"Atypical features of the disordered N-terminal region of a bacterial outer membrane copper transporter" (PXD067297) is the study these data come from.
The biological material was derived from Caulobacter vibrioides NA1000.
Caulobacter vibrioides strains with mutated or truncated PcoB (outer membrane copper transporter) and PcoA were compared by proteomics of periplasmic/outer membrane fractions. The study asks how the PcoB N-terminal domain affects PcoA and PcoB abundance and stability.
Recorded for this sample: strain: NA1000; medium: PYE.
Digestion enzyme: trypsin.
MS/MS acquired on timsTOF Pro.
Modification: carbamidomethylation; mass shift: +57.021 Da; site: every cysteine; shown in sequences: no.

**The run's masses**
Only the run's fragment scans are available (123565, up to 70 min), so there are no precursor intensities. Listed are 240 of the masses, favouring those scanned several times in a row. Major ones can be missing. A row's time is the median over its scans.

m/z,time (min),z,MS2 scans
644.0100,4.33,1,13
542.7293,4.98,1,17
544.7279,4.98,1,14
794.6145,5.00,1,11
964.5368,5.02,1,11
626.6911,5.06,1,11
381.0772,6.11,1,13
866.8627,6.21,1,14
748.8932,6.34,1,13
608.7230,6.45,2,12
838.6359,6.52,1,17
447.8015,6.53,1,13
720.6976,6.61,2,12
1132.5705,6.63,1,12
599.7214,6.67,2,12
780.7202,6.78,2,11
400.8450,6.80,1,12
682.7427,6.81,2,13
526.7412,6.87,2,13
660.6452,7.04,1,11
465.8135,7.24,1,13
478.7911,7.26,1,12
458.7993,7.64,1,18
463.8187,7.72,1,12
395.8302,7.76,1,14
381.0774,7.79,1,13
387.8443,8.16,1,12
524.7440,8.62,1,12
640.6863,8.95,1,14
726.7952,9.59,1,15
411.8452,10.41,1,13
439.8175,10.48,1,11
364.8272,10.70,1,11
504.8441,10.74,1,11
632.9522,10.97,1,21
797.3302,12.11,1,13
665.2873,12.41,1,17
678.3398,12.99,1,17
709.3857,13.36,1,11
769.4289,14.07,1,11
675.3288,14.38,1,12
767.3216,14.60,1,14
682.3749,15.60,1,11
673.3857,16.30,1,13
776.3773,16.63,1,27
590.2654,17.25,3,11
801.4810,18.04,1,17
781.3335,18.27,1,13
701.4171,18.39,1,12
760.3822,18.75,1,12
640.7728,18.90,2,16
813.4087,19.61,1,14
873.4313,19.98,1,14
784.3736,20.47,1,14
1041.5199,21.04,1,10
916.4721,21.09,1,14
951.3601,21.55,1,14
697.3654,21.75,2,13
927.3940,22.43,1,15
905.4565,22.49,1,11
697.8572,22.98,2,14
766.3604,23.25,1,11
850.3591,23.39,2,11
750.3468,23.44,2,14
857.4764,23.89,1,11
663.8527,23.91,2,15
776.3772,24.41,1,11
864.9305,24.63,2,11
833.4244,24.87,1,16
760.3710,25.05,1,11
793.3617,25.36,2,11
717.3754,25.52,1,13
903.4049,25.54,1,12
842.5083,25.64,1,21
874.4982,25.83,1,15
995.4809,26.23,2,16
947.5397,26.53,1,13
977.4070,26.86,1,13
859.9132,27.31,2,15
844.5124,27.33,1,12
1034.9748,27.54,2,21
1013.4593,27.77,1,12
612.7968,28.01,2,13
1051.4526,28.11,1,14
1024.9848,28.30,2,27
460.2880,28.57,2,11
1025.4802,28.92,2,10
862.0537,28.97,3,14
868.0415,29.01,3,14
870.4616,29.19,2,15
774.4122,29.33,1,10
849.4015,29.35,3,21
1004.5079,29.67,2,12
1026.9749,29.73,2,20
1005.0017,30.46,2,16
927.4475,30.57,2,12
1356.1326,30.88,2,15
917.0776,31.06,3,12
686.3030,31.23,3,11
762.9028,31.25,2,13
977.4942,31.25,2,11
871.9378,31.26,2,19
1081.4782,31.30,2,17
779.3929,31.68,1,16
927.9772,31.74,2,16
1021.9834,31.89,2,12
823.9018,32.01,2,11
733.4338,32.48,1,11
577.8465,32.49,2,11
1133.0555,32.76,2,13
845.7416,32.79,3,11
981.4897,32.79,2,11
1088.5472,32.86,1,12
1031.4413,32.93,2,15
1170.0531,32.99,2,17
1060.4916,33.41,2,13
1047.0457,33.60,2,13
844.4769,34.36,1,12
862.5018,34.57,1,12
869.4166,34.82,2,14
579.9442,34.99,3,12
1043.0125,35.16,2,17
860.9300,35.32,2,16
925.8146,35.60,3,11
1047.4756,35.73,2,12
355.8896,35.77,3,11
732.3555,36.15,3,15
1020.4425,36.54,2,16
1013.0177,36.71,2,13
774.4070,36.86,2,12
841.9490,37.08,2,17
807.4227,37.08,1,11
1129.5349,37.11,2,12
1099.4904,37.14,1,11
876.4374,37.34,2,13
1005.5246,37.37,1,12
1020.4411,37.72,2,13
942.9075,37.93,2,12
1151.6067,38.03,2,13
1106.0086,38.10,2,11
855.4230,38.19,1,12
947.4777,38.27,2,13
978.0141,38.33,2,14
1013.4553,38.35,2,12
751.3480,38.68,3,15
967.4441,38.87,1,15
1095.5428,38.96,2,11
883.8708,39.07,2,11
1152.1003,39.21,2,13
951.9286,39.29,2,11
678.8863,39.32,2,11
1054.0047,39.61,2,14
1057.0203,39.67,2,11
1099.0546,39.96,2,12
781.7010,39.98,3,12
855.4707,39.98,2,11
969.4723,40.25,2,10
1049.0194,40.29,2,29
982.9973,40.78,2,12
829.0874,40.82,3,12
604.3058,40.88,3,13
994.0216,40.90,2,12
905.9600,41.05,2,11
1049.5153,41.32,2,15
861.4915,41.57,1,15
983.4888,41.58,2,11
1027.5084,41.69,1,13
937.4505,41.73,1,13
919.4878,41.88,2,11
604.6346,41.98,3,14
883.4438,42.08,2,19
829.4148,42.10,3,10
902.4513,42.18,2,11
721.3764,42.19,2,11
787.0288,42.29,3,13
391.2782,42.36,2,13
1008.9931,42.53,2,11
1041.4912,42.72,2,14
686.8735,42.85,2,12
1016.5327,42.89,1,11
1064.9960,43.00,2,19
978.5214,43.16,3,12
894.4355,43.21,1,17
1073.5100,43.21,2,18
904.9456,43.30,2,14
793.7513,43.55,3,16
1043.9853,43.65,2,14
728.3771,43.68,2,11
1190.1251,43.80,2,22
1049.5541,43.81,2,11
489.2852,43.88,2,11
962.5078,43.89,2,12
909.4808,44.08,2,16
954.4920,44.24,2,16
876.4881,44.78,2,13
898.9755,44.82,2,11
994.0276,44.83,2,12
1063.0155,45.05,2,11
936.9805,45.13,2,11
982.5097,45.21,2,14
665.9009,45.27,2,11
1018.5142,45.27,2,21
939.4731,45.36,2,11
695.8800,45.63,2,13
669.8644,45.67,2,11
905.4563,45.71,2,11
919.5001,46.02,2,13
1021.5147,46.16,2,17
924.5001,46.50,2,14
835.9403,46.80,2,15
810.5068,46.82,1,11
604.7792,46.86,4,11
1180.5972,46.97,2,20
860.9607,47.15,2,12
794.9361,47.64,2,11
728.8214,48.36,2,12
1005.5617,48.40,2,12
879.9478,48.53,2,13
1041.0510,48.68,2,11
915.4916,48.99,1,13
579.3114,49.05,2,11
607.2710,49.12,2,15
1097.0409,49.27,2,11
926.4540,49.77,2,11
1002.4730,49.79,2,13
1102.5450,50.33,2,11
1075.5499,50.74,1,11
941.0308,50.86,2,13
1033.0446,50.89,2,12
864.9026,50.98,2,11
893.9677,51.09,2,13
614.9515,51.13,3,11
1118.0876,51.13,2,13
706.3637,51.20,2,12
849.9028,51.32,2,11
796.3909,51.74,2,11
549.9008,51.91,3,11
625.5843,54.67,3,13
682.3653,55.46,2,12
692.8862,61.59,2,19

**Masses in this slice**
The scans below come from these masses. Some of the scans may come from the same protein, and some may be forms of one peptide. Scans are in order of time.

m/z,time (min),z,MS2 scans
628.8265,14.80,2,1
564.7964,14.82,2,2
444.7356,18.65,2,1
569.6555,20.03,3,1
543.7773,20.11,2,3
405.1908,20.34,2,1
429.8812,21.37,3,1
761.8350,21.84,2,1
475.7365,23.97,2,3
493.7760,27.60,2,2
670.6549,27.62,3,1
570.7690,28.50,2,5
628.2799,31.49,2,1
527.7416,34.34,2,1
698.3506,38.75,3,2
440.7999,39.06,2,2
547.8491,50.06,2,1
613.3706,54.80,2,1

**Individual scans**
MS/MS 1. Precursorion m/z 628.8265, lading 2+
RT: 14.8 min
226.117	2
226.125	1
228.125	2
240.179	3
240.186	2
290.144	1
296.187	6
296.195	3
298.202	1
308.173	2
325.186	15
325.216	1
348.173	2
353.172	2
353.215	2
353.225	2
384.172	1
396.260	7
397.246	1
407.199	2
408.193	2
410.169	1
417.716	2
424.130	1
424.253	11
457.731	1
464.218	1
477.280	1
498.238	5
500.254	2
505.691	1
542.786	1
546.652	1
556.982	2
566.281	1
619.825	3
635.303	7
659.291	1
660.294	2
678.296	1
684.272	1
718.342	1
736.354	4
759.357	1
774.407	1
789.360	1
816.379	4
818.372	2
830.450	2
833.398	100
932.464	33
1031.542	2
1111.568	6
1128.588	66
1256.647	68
Ions assigned: 290.14 is y2 +DR, 498.24 is y4 +AH, 635.30 is y5 +H, 736.35 is y6 +T, 833.40 is y7 +P, 932.46 is y8 +V, 1031.54 is y9 +V, 1128.59 is y10 +P, 226.12 is b3 +GAP, 325.19 is b4 +V, 424.25 is b5 +V, 830.45 is b9, 718.34 is y6-H2O, 816.38 is y7-NH3, 408.19 is y7-H2O++, 457.73 is y8-H2O++, 1111.57 is y10-NH3, 396.26 is a5, 619.83 is prec-H2O++, 1256.65 is prec, 296.20 is int PVV, 397.25 is int VVPT, 407.20 is int PTHA, 659.29 is int PTHAHD
Call: GAPVVPTHAHDR, probability 99%

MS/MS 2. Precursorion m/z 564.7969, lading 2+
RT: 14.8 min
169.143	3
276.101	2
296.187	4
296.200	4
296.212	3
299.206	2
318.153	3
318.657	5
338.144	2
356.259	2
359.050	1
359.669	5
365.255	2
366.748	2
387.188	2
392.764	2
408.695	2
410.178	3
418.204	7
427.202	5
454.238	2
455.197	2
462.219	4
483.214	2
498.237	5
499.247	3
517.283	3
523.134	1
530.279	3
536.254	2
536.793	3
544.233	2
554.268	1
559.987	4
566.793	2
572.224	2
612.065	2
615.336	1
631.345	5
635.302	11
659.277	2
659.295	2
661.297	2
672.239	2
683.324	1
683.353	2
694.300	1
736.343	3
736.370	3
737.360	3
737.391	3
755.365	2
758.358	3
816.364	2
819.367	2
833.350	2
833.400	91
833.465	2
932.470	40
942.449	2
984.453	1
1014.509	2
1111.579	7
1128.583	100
Compared with scan 1, this peptide measures about 128.06 Da lighter. Recurring here: scan 1's y4, y5, y6, y7 and y8. Moved by the same mass: that scan's b5 to 296.20 (b3 here).
Ions assigned: 427.20 is y3 +HDR, 498.24 is y4 +A, 635.30 is y5 +H, 318.15 is y5++, 736.34 is y6 +T, 833.40 is y7 +P, 932.47 is y8 +V, 296.20 is b3 +PVV, 631.35 is b6 +PTH, 410.18 is y3-NH3, 359.67 is y6-H2O++, 816.36 is y7-NH3, 408.70 is y7-NH3++, 1014.51 is y9-NH3, 1128.58 is prec
Call: PVVPTHAHDR, probability 99%

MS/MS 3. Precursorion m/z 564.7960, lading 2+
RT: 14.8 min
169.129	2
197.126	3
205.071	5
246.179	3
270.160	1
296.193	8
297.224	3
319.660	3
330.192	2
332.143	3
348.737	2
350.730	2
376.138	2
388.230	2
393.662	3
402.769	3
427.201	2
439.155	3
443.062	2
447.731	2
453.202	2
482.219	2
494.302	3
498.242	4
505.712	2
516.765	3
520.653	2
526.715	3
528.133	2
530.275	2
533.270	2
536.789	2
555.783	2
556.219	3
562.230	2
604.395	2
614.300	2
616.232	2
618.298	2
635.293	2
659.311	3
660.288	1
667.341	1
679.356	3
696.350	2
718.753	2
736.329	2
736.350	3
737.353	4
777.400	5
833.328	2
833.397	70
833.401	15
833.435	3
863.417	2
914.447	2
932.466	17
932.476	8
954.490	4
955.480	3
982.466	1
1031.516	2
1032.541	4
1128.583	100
Same precursor as scan 2 and at about the same time. The peaks in common include that scan's b3, y3, y4, y5, y6, y7 and y8.
Ions assigned: 427.20 is y3 +HDR, 498.24 is y4 +A, 635.29 is y5 +H, 736.35 is y6 +T, 833.40 is y7 +P, 932.47 is y8 +V, 197.13 is b2 +PV, 296.19 is b3 +V, 494.30 is b5 +PT, 954.49 is b9, 914.45 is y8-H2O, 1128.58 is prec
Call: PVVPTHAHDR, probability 99%

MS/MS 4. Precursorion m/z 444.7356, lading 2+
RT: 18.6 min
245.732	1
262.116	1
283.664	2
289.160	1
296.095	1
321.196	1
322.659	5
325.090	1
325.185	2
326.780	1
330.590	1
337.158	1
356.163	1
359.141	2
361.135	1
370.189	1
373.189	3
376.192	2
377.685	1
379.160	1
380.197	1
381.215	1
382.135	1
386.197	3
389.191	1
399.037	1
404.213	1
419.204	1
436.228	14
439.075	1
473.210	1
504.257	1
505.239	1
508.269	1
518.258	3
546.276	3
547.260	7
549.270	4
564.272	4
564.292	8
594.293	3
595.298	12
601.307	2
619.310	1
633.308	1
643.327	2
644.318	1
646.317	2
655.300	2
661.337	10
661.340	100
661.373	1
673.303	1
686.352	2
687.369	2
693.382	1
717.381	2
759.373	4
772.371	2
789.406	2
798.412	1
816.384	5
Ions assigned: 289.16 is y3 +GGR, 436.23 is y4 +F, 564.29 is y5 +Q, 661.34 is y6 +P, 789.41 is y7 +Q, 325.19 is b3 +VQP, 419.20 is y4-NH3, 547.26 is y5-NH3, 644.32 is y6-NH3, 322.66 is y6-NH3++, 772.37 is y7-NH3, 262.12 is int FGG, 373.19 is int PQF
Call: VQPQFGGR, probability 99%

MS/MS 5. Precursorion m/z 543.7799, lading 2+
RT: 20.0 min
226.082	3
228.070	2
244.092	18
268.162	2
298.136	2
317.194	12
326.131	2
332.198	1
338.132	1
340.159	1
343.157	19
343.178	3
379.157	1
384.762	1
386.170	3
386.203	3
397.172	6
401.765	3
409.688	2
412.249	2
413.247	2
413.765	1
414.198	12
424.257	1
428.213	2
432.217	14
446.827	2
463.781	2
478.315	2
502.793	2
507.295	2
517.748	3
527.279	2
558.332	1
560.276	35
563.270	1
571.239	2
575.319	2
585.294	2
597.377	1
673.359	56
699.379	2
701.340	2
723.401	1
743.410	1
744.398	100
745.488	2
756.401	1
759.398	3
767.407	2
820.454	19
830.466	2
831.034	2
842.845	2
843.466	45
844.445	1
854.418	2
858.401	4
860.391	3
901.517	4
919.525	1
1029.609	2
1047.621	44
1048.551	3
Ions assigned: 317.19 is y3 +AAR, 432.22 is y4 +D, 560.28 is y5 +Q, 673.36 is y6 +I, 744.40 is y7 +A, 843.47 is y8 +V, 244.09 is b2 +DQ, 343.16 is b3 +V, 414.20 is b4 +A, 527.28 is b5 +I, 226.08 is b2-H2O, 326.13 is b3-NH3, 397.17 is b4-NH3, 386.20 is a4, 428.21 is int AIQD
Call: DQVAIQDAAR, probability 99%

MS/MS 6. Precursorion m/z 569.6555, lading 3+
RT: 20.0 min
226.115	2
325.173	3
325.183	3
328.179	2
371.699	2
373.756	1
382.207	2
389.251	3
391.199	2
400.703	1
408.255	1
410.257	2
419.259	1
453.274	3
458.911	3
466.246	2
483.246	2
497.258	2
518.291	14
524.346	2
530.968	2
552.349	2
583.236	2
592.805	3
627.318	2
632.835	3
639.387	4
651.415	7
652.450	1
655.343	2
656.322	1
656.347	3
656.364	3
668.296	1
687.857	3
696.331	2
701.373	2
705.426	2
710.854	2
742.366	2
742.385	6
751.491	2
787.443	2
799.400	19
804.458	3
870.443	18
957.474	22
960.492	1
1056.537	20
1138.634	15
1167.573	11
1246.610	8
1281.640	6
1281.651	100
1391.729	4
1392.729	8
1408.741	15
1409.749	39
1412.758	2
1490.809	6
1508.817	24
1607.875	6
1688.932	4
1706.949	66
Ions assigned: 389.25 is y3 +TIR, 518.29 is y4 +E, 655.34 is y5 +H, 328.18 is y5++, 742.39 is y6 +S, 371.70 is y6++, 799.40 is y7 +G, 870.44 is y8 +A, 957.47 is y9 +S, 1056.54 is y10 +V, 592.81 is y11++ +Q, 1281.65 is y12 +P, 1409.75 is y13 +K, 1508.82 is y14 +V, 1607.88 is y15 +V, 804.46 is y15++, 651.42 is b6, 419.26 is b8++ +VS, 391.20 is y7-H2O++, 1167.57 is y11-NH3, 1391.73 is y13-H2O, 1392.73 is y13-NH3, 1490.81 is y14-H2O, 410.26 is b8-H2O++, 701.37 is b14-H2O++, 1706.95 is prec
Call: VVVKPQVSAGSHETIR, probability 99%

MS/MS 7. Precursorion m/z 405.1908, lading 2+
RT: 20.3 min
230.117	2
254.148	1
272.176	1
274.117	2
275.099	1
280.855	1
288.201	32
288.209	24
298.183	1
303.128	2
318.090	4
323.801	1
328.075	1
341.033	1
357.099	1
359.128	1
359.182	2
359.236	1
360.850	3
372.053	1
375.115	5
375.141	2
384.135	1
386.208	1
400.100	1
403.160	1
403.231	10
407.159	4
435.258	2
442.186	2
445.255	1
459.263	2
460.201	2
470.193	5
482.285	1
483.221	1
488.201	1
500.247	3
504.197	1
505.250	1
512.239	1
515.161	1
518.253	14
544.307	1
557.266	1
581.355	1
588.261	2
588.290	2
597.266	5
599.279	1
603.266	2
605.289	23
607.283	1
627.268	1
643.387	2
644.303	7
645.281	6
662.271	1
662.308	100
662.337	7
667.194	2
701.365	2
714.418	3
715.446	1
Ions assigned: 288.20 is y2 +LR, 403.23 is y3 +D, 518.25 is y4 +D, 605.29 is y5 +S, 662.31 is y6 +G, 407.16 is b4, 386.21 is y3-NH3, 500.25 is y4-H2O, 588.26 is y5-NH3, 644.30 is y6-H2O, 645.28 is y6-NH3, 274.12 is b3-H2O, 318.09 is int SDD, 375.12 is int GSDD
Call: FGSDDLR, probability 99%

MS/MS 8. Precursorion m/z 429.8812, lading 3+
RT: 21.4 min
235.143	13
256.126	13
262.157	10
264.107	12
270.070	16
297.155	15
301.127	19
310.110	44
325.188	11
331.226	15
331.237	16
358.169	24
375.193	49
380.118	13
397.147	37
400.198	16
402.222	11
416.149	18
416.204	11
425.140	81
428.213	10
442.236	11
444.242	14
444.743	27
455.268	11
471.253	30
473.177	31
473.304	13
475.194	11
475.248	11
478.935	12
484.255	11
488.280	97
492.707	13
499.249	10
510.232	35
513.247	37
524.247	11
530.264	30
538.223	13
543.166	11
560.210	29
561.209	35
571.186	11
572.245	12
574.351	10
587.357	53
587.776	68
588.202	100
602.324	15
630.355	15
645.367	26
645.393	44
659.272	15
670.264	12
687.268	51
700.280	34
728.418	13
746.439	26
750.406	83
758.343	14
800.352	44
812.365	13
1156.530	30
Ions assigned: 375.19 is y4, 488.28 is y5 +L, 587.36 is y6 +V, 750.41 is y7 +Y, 444.24 is y8++ +H, 530.26 is y10++ +GD, 587.78 is y11++ +D, 538.22 is b5, 800.35 is b7 +YV, 358.17 is y4-NH3, 471.25 is y5-NH3, 1156.53 is y11-H2O, 510.23 is a5, 310.11 is int GDH, 400.20 is int HYV, 425.14 is int DGDH, 473.18 is int GDHY
Call: LDGDHYVLNGGK, probability 99%

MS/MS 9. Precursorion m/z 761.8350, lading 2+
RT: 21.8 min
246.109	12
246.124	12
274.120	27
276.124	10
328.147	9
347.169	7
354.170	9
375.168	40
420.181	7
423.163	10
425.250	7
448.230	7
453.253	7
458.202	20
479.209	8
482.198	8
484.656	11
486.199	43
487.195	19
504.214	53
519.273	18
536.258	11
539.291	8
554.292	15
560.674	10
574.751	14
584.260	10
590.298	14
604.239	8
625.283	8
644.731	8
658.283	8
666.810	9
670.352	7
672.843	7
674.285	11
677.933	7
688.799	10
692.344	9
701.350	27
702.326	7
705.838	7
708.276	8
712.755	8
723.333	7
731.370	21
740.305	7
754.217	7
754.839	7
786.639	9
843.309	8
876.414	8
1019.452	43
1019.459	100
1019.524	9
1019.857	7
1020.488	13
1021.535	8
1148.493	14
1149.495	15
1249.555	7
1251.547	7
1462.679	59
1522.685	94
Ions assigned: 448.23 is y4, 519.27 is y5 +A, 1019.46 is y11, 1148.49 is y12 +E, 574.75 is y12++, 1249.56 is y13 +T, 625.28 is y13++, 274.12 is b2 +CL, 375.17 is b3 +T, 504.21 is b4 +E, 658.28 is b6 +PG, 486.20 is b4-H2O, 246.12 is a2, 347.17 is a3, 328.15 is int TEP, 1149.50 is y12 M+1
Call: CLTEPGSGSDAAAMR, probability 80%

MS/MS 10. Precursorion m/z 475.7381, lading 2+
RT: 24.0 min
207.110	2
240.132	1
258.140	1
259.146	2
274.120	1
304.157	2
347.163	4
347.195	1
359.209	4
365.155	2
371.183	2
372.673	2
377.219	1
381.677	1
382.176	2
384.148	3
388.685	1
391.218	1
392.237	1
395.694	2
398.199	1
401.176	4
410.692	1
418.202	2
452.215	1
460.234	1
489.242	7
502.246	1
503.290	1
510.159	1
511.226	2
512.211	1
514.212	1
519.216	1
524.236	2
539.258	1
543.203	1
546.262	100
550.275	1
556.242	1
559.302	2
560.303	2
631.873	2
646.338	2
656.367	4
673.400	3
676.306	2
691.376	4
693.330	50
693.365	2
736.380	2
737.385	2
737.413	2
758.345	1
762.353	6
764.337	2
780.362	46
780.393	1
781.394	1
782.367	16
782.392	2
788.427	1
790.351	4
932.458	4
Ions assigned: 304.16 is y2 +ER, 418.20 is y3 +N, 489.24 is y4 +A, 546.26 is y5 +G, 693.33 is y6 +F, 347.16 is y6++, 780.36 is y7 +S, 258.14 is b3 +GLS, 401.18 is y3-NH3, 676.31 is y6-NH3, 762.35 is y7-H2O, 381.68 is y7-H2O++, 382.18 is y7-NH3++, 240.13 is b3-H2O, 758.35 is b8-H2O
Call: GLSFGANER, probability 99%

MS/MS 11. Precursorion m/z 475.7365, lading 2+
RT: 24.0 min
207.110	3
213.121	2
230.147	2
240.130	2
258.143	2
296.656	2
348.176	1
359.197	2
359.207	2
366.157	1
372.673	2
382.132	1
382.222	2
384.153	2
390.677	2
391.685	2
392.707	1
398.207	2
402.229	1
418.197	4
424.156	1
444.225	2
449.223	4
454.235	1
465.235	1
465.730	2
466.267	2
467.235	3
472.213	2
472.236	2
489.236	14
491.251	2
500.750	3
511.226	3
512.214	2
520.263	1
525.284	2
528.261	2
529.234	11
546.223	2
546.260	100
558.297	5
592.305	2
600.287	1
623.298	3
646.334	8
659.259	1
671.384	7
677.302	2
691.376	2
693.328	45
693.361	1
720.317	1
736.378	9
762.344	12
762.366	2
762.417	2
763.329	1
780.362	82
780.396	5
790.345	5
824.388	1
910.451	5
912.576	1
Same precursor as scan 10 and at about the same time. Recurring here: scan 10's b3, y3, y4, y5, y6 and y7.
Ions assigned: 418.20 is y3 +NER, 489.24 is y4 +A, 546.26 is y5 +G, 693.33 is y6 +F, 780.36 is y7 +S, 390.68 is y7++, 258.14 is b3 +GLS, 472.21 is y4-NH3, 529.23 is y5-NH3, 762.34 is y7-H2O, 763.33 is y7-NH3, 240.13 is b3-H2O, 444.23 is b5-H2O, 230.15 is a3
Call: GLSFGANER, probability 99%

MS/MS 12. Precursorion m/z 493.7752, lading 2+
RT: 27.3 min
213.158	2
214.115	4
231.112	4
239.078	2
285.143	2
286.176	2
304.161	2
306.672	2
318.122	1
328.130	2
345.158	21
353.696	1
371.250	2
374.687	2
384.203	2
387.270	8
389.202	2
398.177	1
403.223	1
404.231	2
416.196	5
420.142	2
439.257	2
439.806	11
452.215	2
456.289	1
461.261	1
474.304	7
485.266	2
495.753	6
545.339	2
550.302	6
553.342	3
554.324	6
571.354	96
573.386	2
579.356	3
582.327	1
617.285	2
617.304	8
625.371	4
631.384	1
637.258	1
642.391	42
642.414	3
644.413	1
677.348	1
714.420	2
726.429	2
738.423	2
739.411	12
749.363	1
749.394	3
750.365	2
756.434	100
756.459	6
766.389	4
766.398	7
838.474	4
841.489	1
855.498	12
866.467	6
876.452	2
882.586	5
Ions assigned: 387.27 is y3 +VLR, 474.30 is y4 +S, 571.35 is y5 +P, 286.18 is y5++, 642.39 is y6 +A, 756.43 is y7 +N, 855.50 is y8 +V, 231.11 is b2 +MV, 345.16 is b3 +N, 416.20 is b4 +A, 456.29 is y4-H2O, 553.34 is y5-H2O, 554.32 is y5-NH3, 625.37 is y6-NH3, 738.42 is y7-H2O, 739.41 is y7-NH3, 838.47 is y8-NH3, 328.13 is b3-NH3, 485.27 is prec-NH3++, 213.16 is int VL
Call: MVNAPSVLR, probability 99%

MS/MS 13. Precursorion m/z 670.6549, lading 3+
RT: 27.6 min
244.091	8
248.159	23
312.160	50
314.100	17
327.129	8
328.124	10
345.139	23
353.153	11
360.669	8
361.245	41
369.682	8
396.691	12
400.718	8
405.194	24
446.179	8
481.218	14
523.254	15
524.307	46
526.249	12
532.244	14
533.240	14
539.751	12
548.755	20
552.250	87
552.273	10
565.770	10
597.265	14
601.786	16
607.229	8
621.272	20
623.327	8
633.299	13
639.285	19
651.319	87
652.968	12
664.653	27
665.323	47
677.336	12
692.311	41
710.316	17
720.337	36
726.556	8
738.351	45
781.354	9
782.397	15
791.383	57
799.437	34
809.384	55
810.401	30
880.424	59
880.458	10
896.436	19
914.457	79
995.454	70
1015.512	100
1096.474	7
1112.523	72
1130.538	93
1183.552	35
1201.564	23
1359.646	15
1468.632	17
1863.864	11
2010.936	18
Ions assigned: 248.16 is y2 +TK, 361.25 is y3 +L, 524.31 is y4 +Y, 799.44 is y6 +QF, 914.46 is y7 +D, 1015.51 is y8 +T, 1130.54 is y9 +D, 565.77 is y9++, 1201.56 is y10 +A, 1359.65 is y12 +SA, 353.15 is b4, 481.22 is b5 +Q, 552.25 is b6 +A, 651.32 is b7 +V, 738.35 is b8 +S, 369.68 is b8++, 809.38 is b9 +A, 405.19 is b9++, 880.42 is b10 +A, 995.45 is b11 +D, 548.76 is b12++ +T, 1863.86 is b18, 782.40 is y6-NH3, 896.44 is y7-H2O, 1112.52 is y9-H2O, 1183.55 is y10-H2O, 633.30 is b7-H2O, 720.34 is b8-H2O, 360.67 is b8-H2O++, 791.38 is b9-H2O, 396.69 is b9-NH3++, 539.75 is b12-H2O++, 597.27 is b13-H2O++, 1468.63 is b15-H2O, 623.33 is a7, 664.65 is prec-H2O+++, 244.09 is int DQ, 327.13 is int TDQ-H2O, 345.14 is int TDQ
Call: GAHSQAVSAADTDQFYLTK, probability 99%

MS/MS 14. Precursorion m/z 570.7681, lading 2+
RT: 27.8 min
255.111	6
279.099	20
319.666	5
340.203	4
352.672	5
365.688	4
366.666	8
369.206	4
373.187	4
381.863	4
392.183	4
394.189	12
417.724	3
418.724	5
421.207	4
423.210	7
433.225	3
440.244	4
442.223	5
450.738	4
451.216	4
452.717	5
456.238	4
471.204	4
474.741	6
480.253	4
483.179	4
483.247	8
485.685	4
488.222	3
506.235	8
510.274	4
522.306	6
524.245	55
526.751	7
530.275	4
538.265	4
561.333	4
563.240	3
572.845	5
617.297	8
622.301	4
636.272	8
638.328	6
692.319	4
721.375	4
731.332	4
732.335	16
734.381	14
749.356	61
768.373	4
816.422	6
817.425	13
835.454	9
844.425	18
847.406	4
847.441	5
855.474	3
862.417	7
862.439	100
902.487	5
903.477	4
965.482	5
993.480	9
Ions assigned: 279.10 is y2 +ME, 392.18 is y3 +L, 617.30 is y5 +PQ, 524.25 is b5, 749.36 is b7 +PQ, 862.44 is b8 +L, 993.48 is b9 +M, 506.24 is b5-H2O, 732.34 is b7-NH3, 366.67 is b7-NH3++, 844.43 is b8-H2O, 423.21 is b8-NH3++, 965.48 is a9, 373.19 is int QLM
Call: GLDHTPQLME, probability 60%

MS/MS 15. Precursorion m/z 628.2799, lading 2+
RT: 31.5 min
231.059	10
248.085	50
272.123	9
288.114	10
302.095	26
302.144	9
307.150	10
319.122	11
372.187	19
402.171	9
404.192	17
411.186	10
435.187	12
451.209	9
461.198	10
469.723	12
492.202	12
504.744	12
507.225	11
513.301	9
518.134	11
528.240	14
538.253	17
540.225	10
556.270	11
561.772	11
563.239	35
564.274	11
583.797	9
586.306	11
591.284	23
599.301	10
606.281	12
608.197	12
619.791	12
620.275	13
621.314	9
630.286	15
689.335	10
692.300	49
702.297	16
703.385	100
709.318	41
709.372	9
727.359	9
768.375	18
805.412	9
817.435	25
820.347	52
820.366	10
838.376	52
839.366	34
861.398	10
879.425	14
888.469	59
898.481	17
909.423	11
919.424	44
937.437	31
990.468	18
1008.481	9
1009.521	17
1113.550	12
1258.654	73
Ions assigned: 248.09 is y2 +ND, 319.12 is y3 +A, 435.19 is b4, 563.24 is b6 +AG, 838.38 is b8 +FQ, 937.44 is b9 +V, 1008.48 is b10 +A, 231.06 is y2-NH3, 302.10 is y3-NH3, 528.24 is y5-H2O, 302.14 is b3-H2O, 692.30 is b7-H2O, 820.37 is b8-H2O, 919.42 is b9-H2O, 990.47 is b10-H2O, 404.19 is int AGFQ
Call: FATDAGFQVAND, probability 85%

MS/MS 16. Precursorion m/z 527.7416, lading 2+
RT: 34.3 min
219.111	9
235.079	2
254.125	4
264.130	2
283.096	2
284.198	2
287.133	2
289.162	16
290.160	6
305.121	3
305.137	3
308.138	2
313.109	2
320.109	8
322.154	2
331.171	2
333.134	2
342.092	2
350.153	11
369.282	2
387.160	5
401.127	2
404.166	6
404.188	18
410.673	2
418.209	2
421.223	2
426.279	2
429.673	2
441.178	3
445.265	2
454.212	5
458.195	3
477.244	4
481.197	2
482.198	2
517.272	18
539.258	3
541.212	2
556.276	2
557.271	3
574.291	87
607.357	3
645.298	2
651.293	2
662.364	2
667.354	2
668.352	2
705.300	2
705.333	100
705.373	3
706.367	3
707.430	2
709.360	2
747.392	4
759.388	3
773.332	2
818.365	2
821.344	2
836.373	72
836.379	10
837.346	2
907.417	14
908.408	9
Ions assigned: 289.16 is y3 +GGR, 404.19 is y4 +D, 517.27 is y5 +L, 574.29 is y6 +G, 705.33 is y7 +M, 836.37 is y8 +M, 907.42 is y9 +A, 454.21 is y9++, 219.11 is b2 +FA, 350.15 is b3 +M, 481.20 is b4 +M, 651.29 is b6 +GL, 387.16 is y4-NH3, 556.28 is y6-H2O, 557.27 is y6-NH3, 818.37 is y8-H2O, 322.15 is a3, 320.11 is int MMG
Call: FAMMGLDGGR, probability 99%

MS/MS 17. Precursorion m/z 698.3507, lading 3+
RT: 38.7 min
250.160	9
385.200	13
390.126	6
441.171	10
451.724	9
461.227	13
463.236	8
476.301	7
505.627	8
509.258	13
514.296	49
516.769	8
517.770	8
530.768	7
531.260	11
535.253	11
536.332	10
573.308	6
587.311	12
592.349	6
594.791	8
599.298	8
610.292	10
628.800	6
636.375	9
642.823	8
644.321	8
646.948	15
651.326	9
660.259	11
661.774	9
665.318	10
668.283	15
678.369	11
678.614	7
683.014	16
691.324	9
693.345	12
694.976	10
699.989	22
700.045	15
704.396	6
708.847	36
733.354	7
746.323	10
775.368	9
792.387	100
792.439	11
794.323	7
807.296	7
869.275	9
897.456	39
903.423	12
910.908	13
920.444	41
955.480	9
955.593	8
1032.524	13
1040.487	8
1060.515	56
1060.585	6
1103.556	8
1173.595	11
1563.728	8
Ions assigned: 514.30 is y4, 792.39 is y6 +DY, 920.44 is y7 +Q, 897.46 is b9, 1060.52 is b10 +Y, 530.77 is b10++, 1173.60 is b11 +L, 587.31 is b11++, 651.33 is b12++ +Q, 708.85 is b13++ +D, 775.37 is y6-NH3, 903.42 is y7-NH3, 451.72 is y7-H2O++, 642.82 is b12-NH3++, 1032.52 is a10
Call: ALQLHGGYGYLQDYPLER, probability 90%

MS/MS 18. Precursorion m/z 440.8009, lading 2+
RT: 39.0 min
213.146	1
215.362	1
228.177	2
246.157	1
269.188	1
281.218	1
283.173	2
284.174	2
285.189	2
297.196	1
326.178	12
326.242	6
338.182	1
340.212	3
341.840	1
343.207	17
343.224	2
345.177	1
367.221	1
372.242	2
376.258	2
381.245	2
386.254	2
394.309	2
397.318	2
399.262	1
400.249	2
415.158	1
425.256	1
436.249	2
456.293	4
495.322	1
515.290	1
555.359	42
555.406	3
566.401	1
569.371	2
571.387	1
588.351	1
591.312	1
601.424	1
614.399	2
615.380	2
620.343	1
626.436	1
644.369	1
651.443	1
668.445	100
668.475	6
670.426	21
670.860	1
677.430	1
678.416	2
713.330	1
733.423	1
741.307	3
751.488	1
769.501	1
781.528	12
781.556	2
Ions assigned: 246.16 is y2 +AR, 343.21 is y3 +P, 555.36 is y5 +LV, 668.45 is y6 +L, 781.53 is y7 +L, 326.24 is b3 +VLL, 326.18 is y3-NH3
Call: VLLLVPAR, probability 98%

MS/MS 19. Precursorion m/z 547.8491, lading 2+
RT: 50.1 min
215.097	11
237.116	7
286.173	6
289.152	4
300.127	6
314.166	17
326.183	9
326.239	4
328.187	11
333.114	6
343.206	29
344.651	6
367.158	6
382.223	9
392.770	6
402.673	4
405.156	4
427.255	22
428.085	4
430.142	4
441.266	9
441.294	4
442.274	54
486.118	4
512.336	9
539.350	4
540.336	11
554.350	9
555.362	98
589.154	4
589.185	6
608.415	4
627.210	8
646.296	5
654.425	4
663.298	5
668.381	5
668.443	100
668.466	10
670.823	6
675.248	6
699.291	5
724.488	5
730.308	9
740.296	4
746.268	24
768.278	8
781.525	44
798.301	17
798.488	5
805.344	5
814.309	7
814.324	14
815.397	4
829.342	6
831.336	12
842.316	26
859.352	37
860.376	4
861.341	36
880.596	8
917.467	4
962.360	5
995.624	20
Against scan 18, the neutral mass is about 214.10 Da heavier. Shared peaks include that scan's y3, y5, y6 and y7. Moved by the same mass: scan 18's b3 to 540.34 (b5 here).
Ions assigned: 343.21 is y3 +PAR, 442.27 is y4 +V, 555.36 is y5 +L, 668.44 is y6 +L, 781.53 is y7 +L, 880.60 is y8 +V, 995.62 is y9 +D, 314.17 is b3 +VDV, 427.26 is b4 +L, 540.34 is b5 +L, 326.18 is y3-NH3, 286.17 is a3, 328.19 is int DVL, 441.27 is int DVLL
Call: VDVLLLVPAR, probability 99%

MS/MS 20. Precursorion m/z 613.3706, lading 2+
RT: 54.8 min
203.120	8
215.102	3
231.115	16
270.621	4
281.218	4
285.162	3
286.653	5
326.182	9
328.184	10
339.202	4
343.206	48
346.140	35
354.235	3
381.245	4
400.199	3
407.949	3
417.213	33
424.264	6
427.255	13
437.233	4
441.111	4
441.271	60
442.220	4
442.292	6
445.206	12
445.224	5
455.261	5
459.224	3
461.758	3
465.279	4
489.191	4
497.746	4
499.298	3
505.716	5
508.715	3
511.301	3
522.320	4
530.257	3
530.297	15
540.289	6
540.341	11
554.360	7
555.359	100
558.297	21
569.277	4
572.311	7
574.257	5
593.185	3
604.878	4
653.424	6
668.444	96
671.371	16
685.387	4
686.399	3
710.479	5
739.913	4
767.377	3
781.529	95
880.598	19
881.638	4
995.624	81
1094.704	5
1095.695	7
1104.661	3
Relative to scan 19, this peptide measures about 131.04 Da heavier. Recurring here: scan 19's y3, y5, y6, y7, y8 and y9. Shifted by that mass: that scan's b3 to 445.21 (b4 here), b4 to 558.30 (b5 here), b5 to 671.37 (b6 here).
Ions assigned: 343.21 is y3 +PAR, 555.36 is y5 +LV, 668.44 is y6 +L, 781.53 is y7 +L, 880.60 is y8 +V, 995.62 is y9 +D, 1094.70 is y10 +V, 231.12 is b2 +MV, 346.14 is b3 +D, 445.21 is b4 +V, 558.30 is b5 +L, 671.37 is b6 +L, 326.18 is y3-NH3, 424.26 is y4-H2O, 540.29 is b5-H2O, 203.12 is a2, 417.21 is a4, 530.30 is a5, 215.10 is int VD, 328.18 is int DVL, 427.26 is int VDVL, 441.27 is int DVLL
Call: MVDVLLLVPAR, probability 99%

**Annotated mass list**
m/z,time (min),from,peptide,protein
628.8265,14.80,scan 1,GAPVVPTHAHDR,ATP-grasp domain protein (A0A0H3CDC5)
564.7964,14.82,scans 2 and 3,PVVPTHAHDR,ATP-grasp domain protein (A0A0H3CDC5)
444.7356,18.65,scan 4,VQPQFGGR,ATP-grasp domain protein (A0A0H3CDC5)
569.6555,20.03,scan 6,VVVKPQVSAGSHETIR,ATP-grasp domain protein (A0A0H3CDC5)
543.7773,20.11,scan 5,DQVAIQDAAR,"Acyl-CoA dehydrogenase, short-chain specific (A0A0H3C6G8)"
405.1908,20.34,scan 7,FGSDDLR,"Acyl-CoA dehydrogenase, short-chain specific (A0A0H3C6G8)"
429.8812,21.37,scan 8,LDGDHYVLNGGK,"Acyl-CoA dehydrogenase, short-chain specific (A0A0H3C6G8)"
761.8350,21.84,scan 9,CLTEPGSGSDAAAMR (uncertain),"Acyl-CoA dehydrogenase, short-chain specific (A0A0H3C6G8), if the peptide is right"
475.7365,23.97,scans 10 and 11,GLSFGANER,"Acyl-CoA dehydrogenase, short-chain specific (A0A0H3C6G8)"
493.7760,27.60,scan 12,MVNAPSVLR,ATP-grasp domain protein (A0A0H3CDC5)
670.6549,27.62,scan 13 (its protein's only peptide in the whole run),GAHSQAVSAADTDQFYLTK,qoxC (rests on one peptide)
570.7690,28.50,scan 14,GLDHTPQLME (uncertain),"ATP-grasp domain protein (A0A0H3CDC5), if the peptide is right"
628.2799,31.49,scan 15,FATDAGFQVAND,"Acyl-CoA dehydrogenase, short-chain specific (A0A0H3C6G8)"
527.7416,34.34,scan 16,FAMMGLDGGR,"Acyl-CoA dehydrogenase, short-chain specific (A0A0H3C6G8)"
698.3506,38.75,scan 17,ALQLHGGYGYLQDYPLER,"Acyl-CoA dehydrogenase, short-chain specific (A0A0H3C6G8)"
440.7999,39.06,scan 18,VLLLVPAR,ATP-grasp domain protein (A0A0H3CDC5)
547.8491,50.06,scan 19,VDVLLLVPAR,ATP-grasp domain protein (A0A0H3CDC5)
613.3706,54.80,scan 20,MVDVLLLVPAR,ATP-grasp domain protein (A0A0H3CDC5)

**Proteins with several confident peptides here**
- Scans 1, 2, 3, 4, 6, 12, 18, 19 and 20: 8 peptides of ATP-grasp domain protein (CCNA_03848, A0A0H3CDC5). These scans cover residues 1-11, 84-92, 107-118, 136-151 and 205-212 of its 285 residues. Scan 14 may belong here too.
- Scans 5, 7, 8, 10, 11, 15, 16 and 17: 7 peptides of Acyl-CoA dehydrogenase, short-chain specific (CCNA_01412, A0A0H3C6G8). These scans cover residues 10-19, 102-108, 144-155, 192-200, 234-243 and 323-352 of its 381 residues. Scan 9 may belong here too.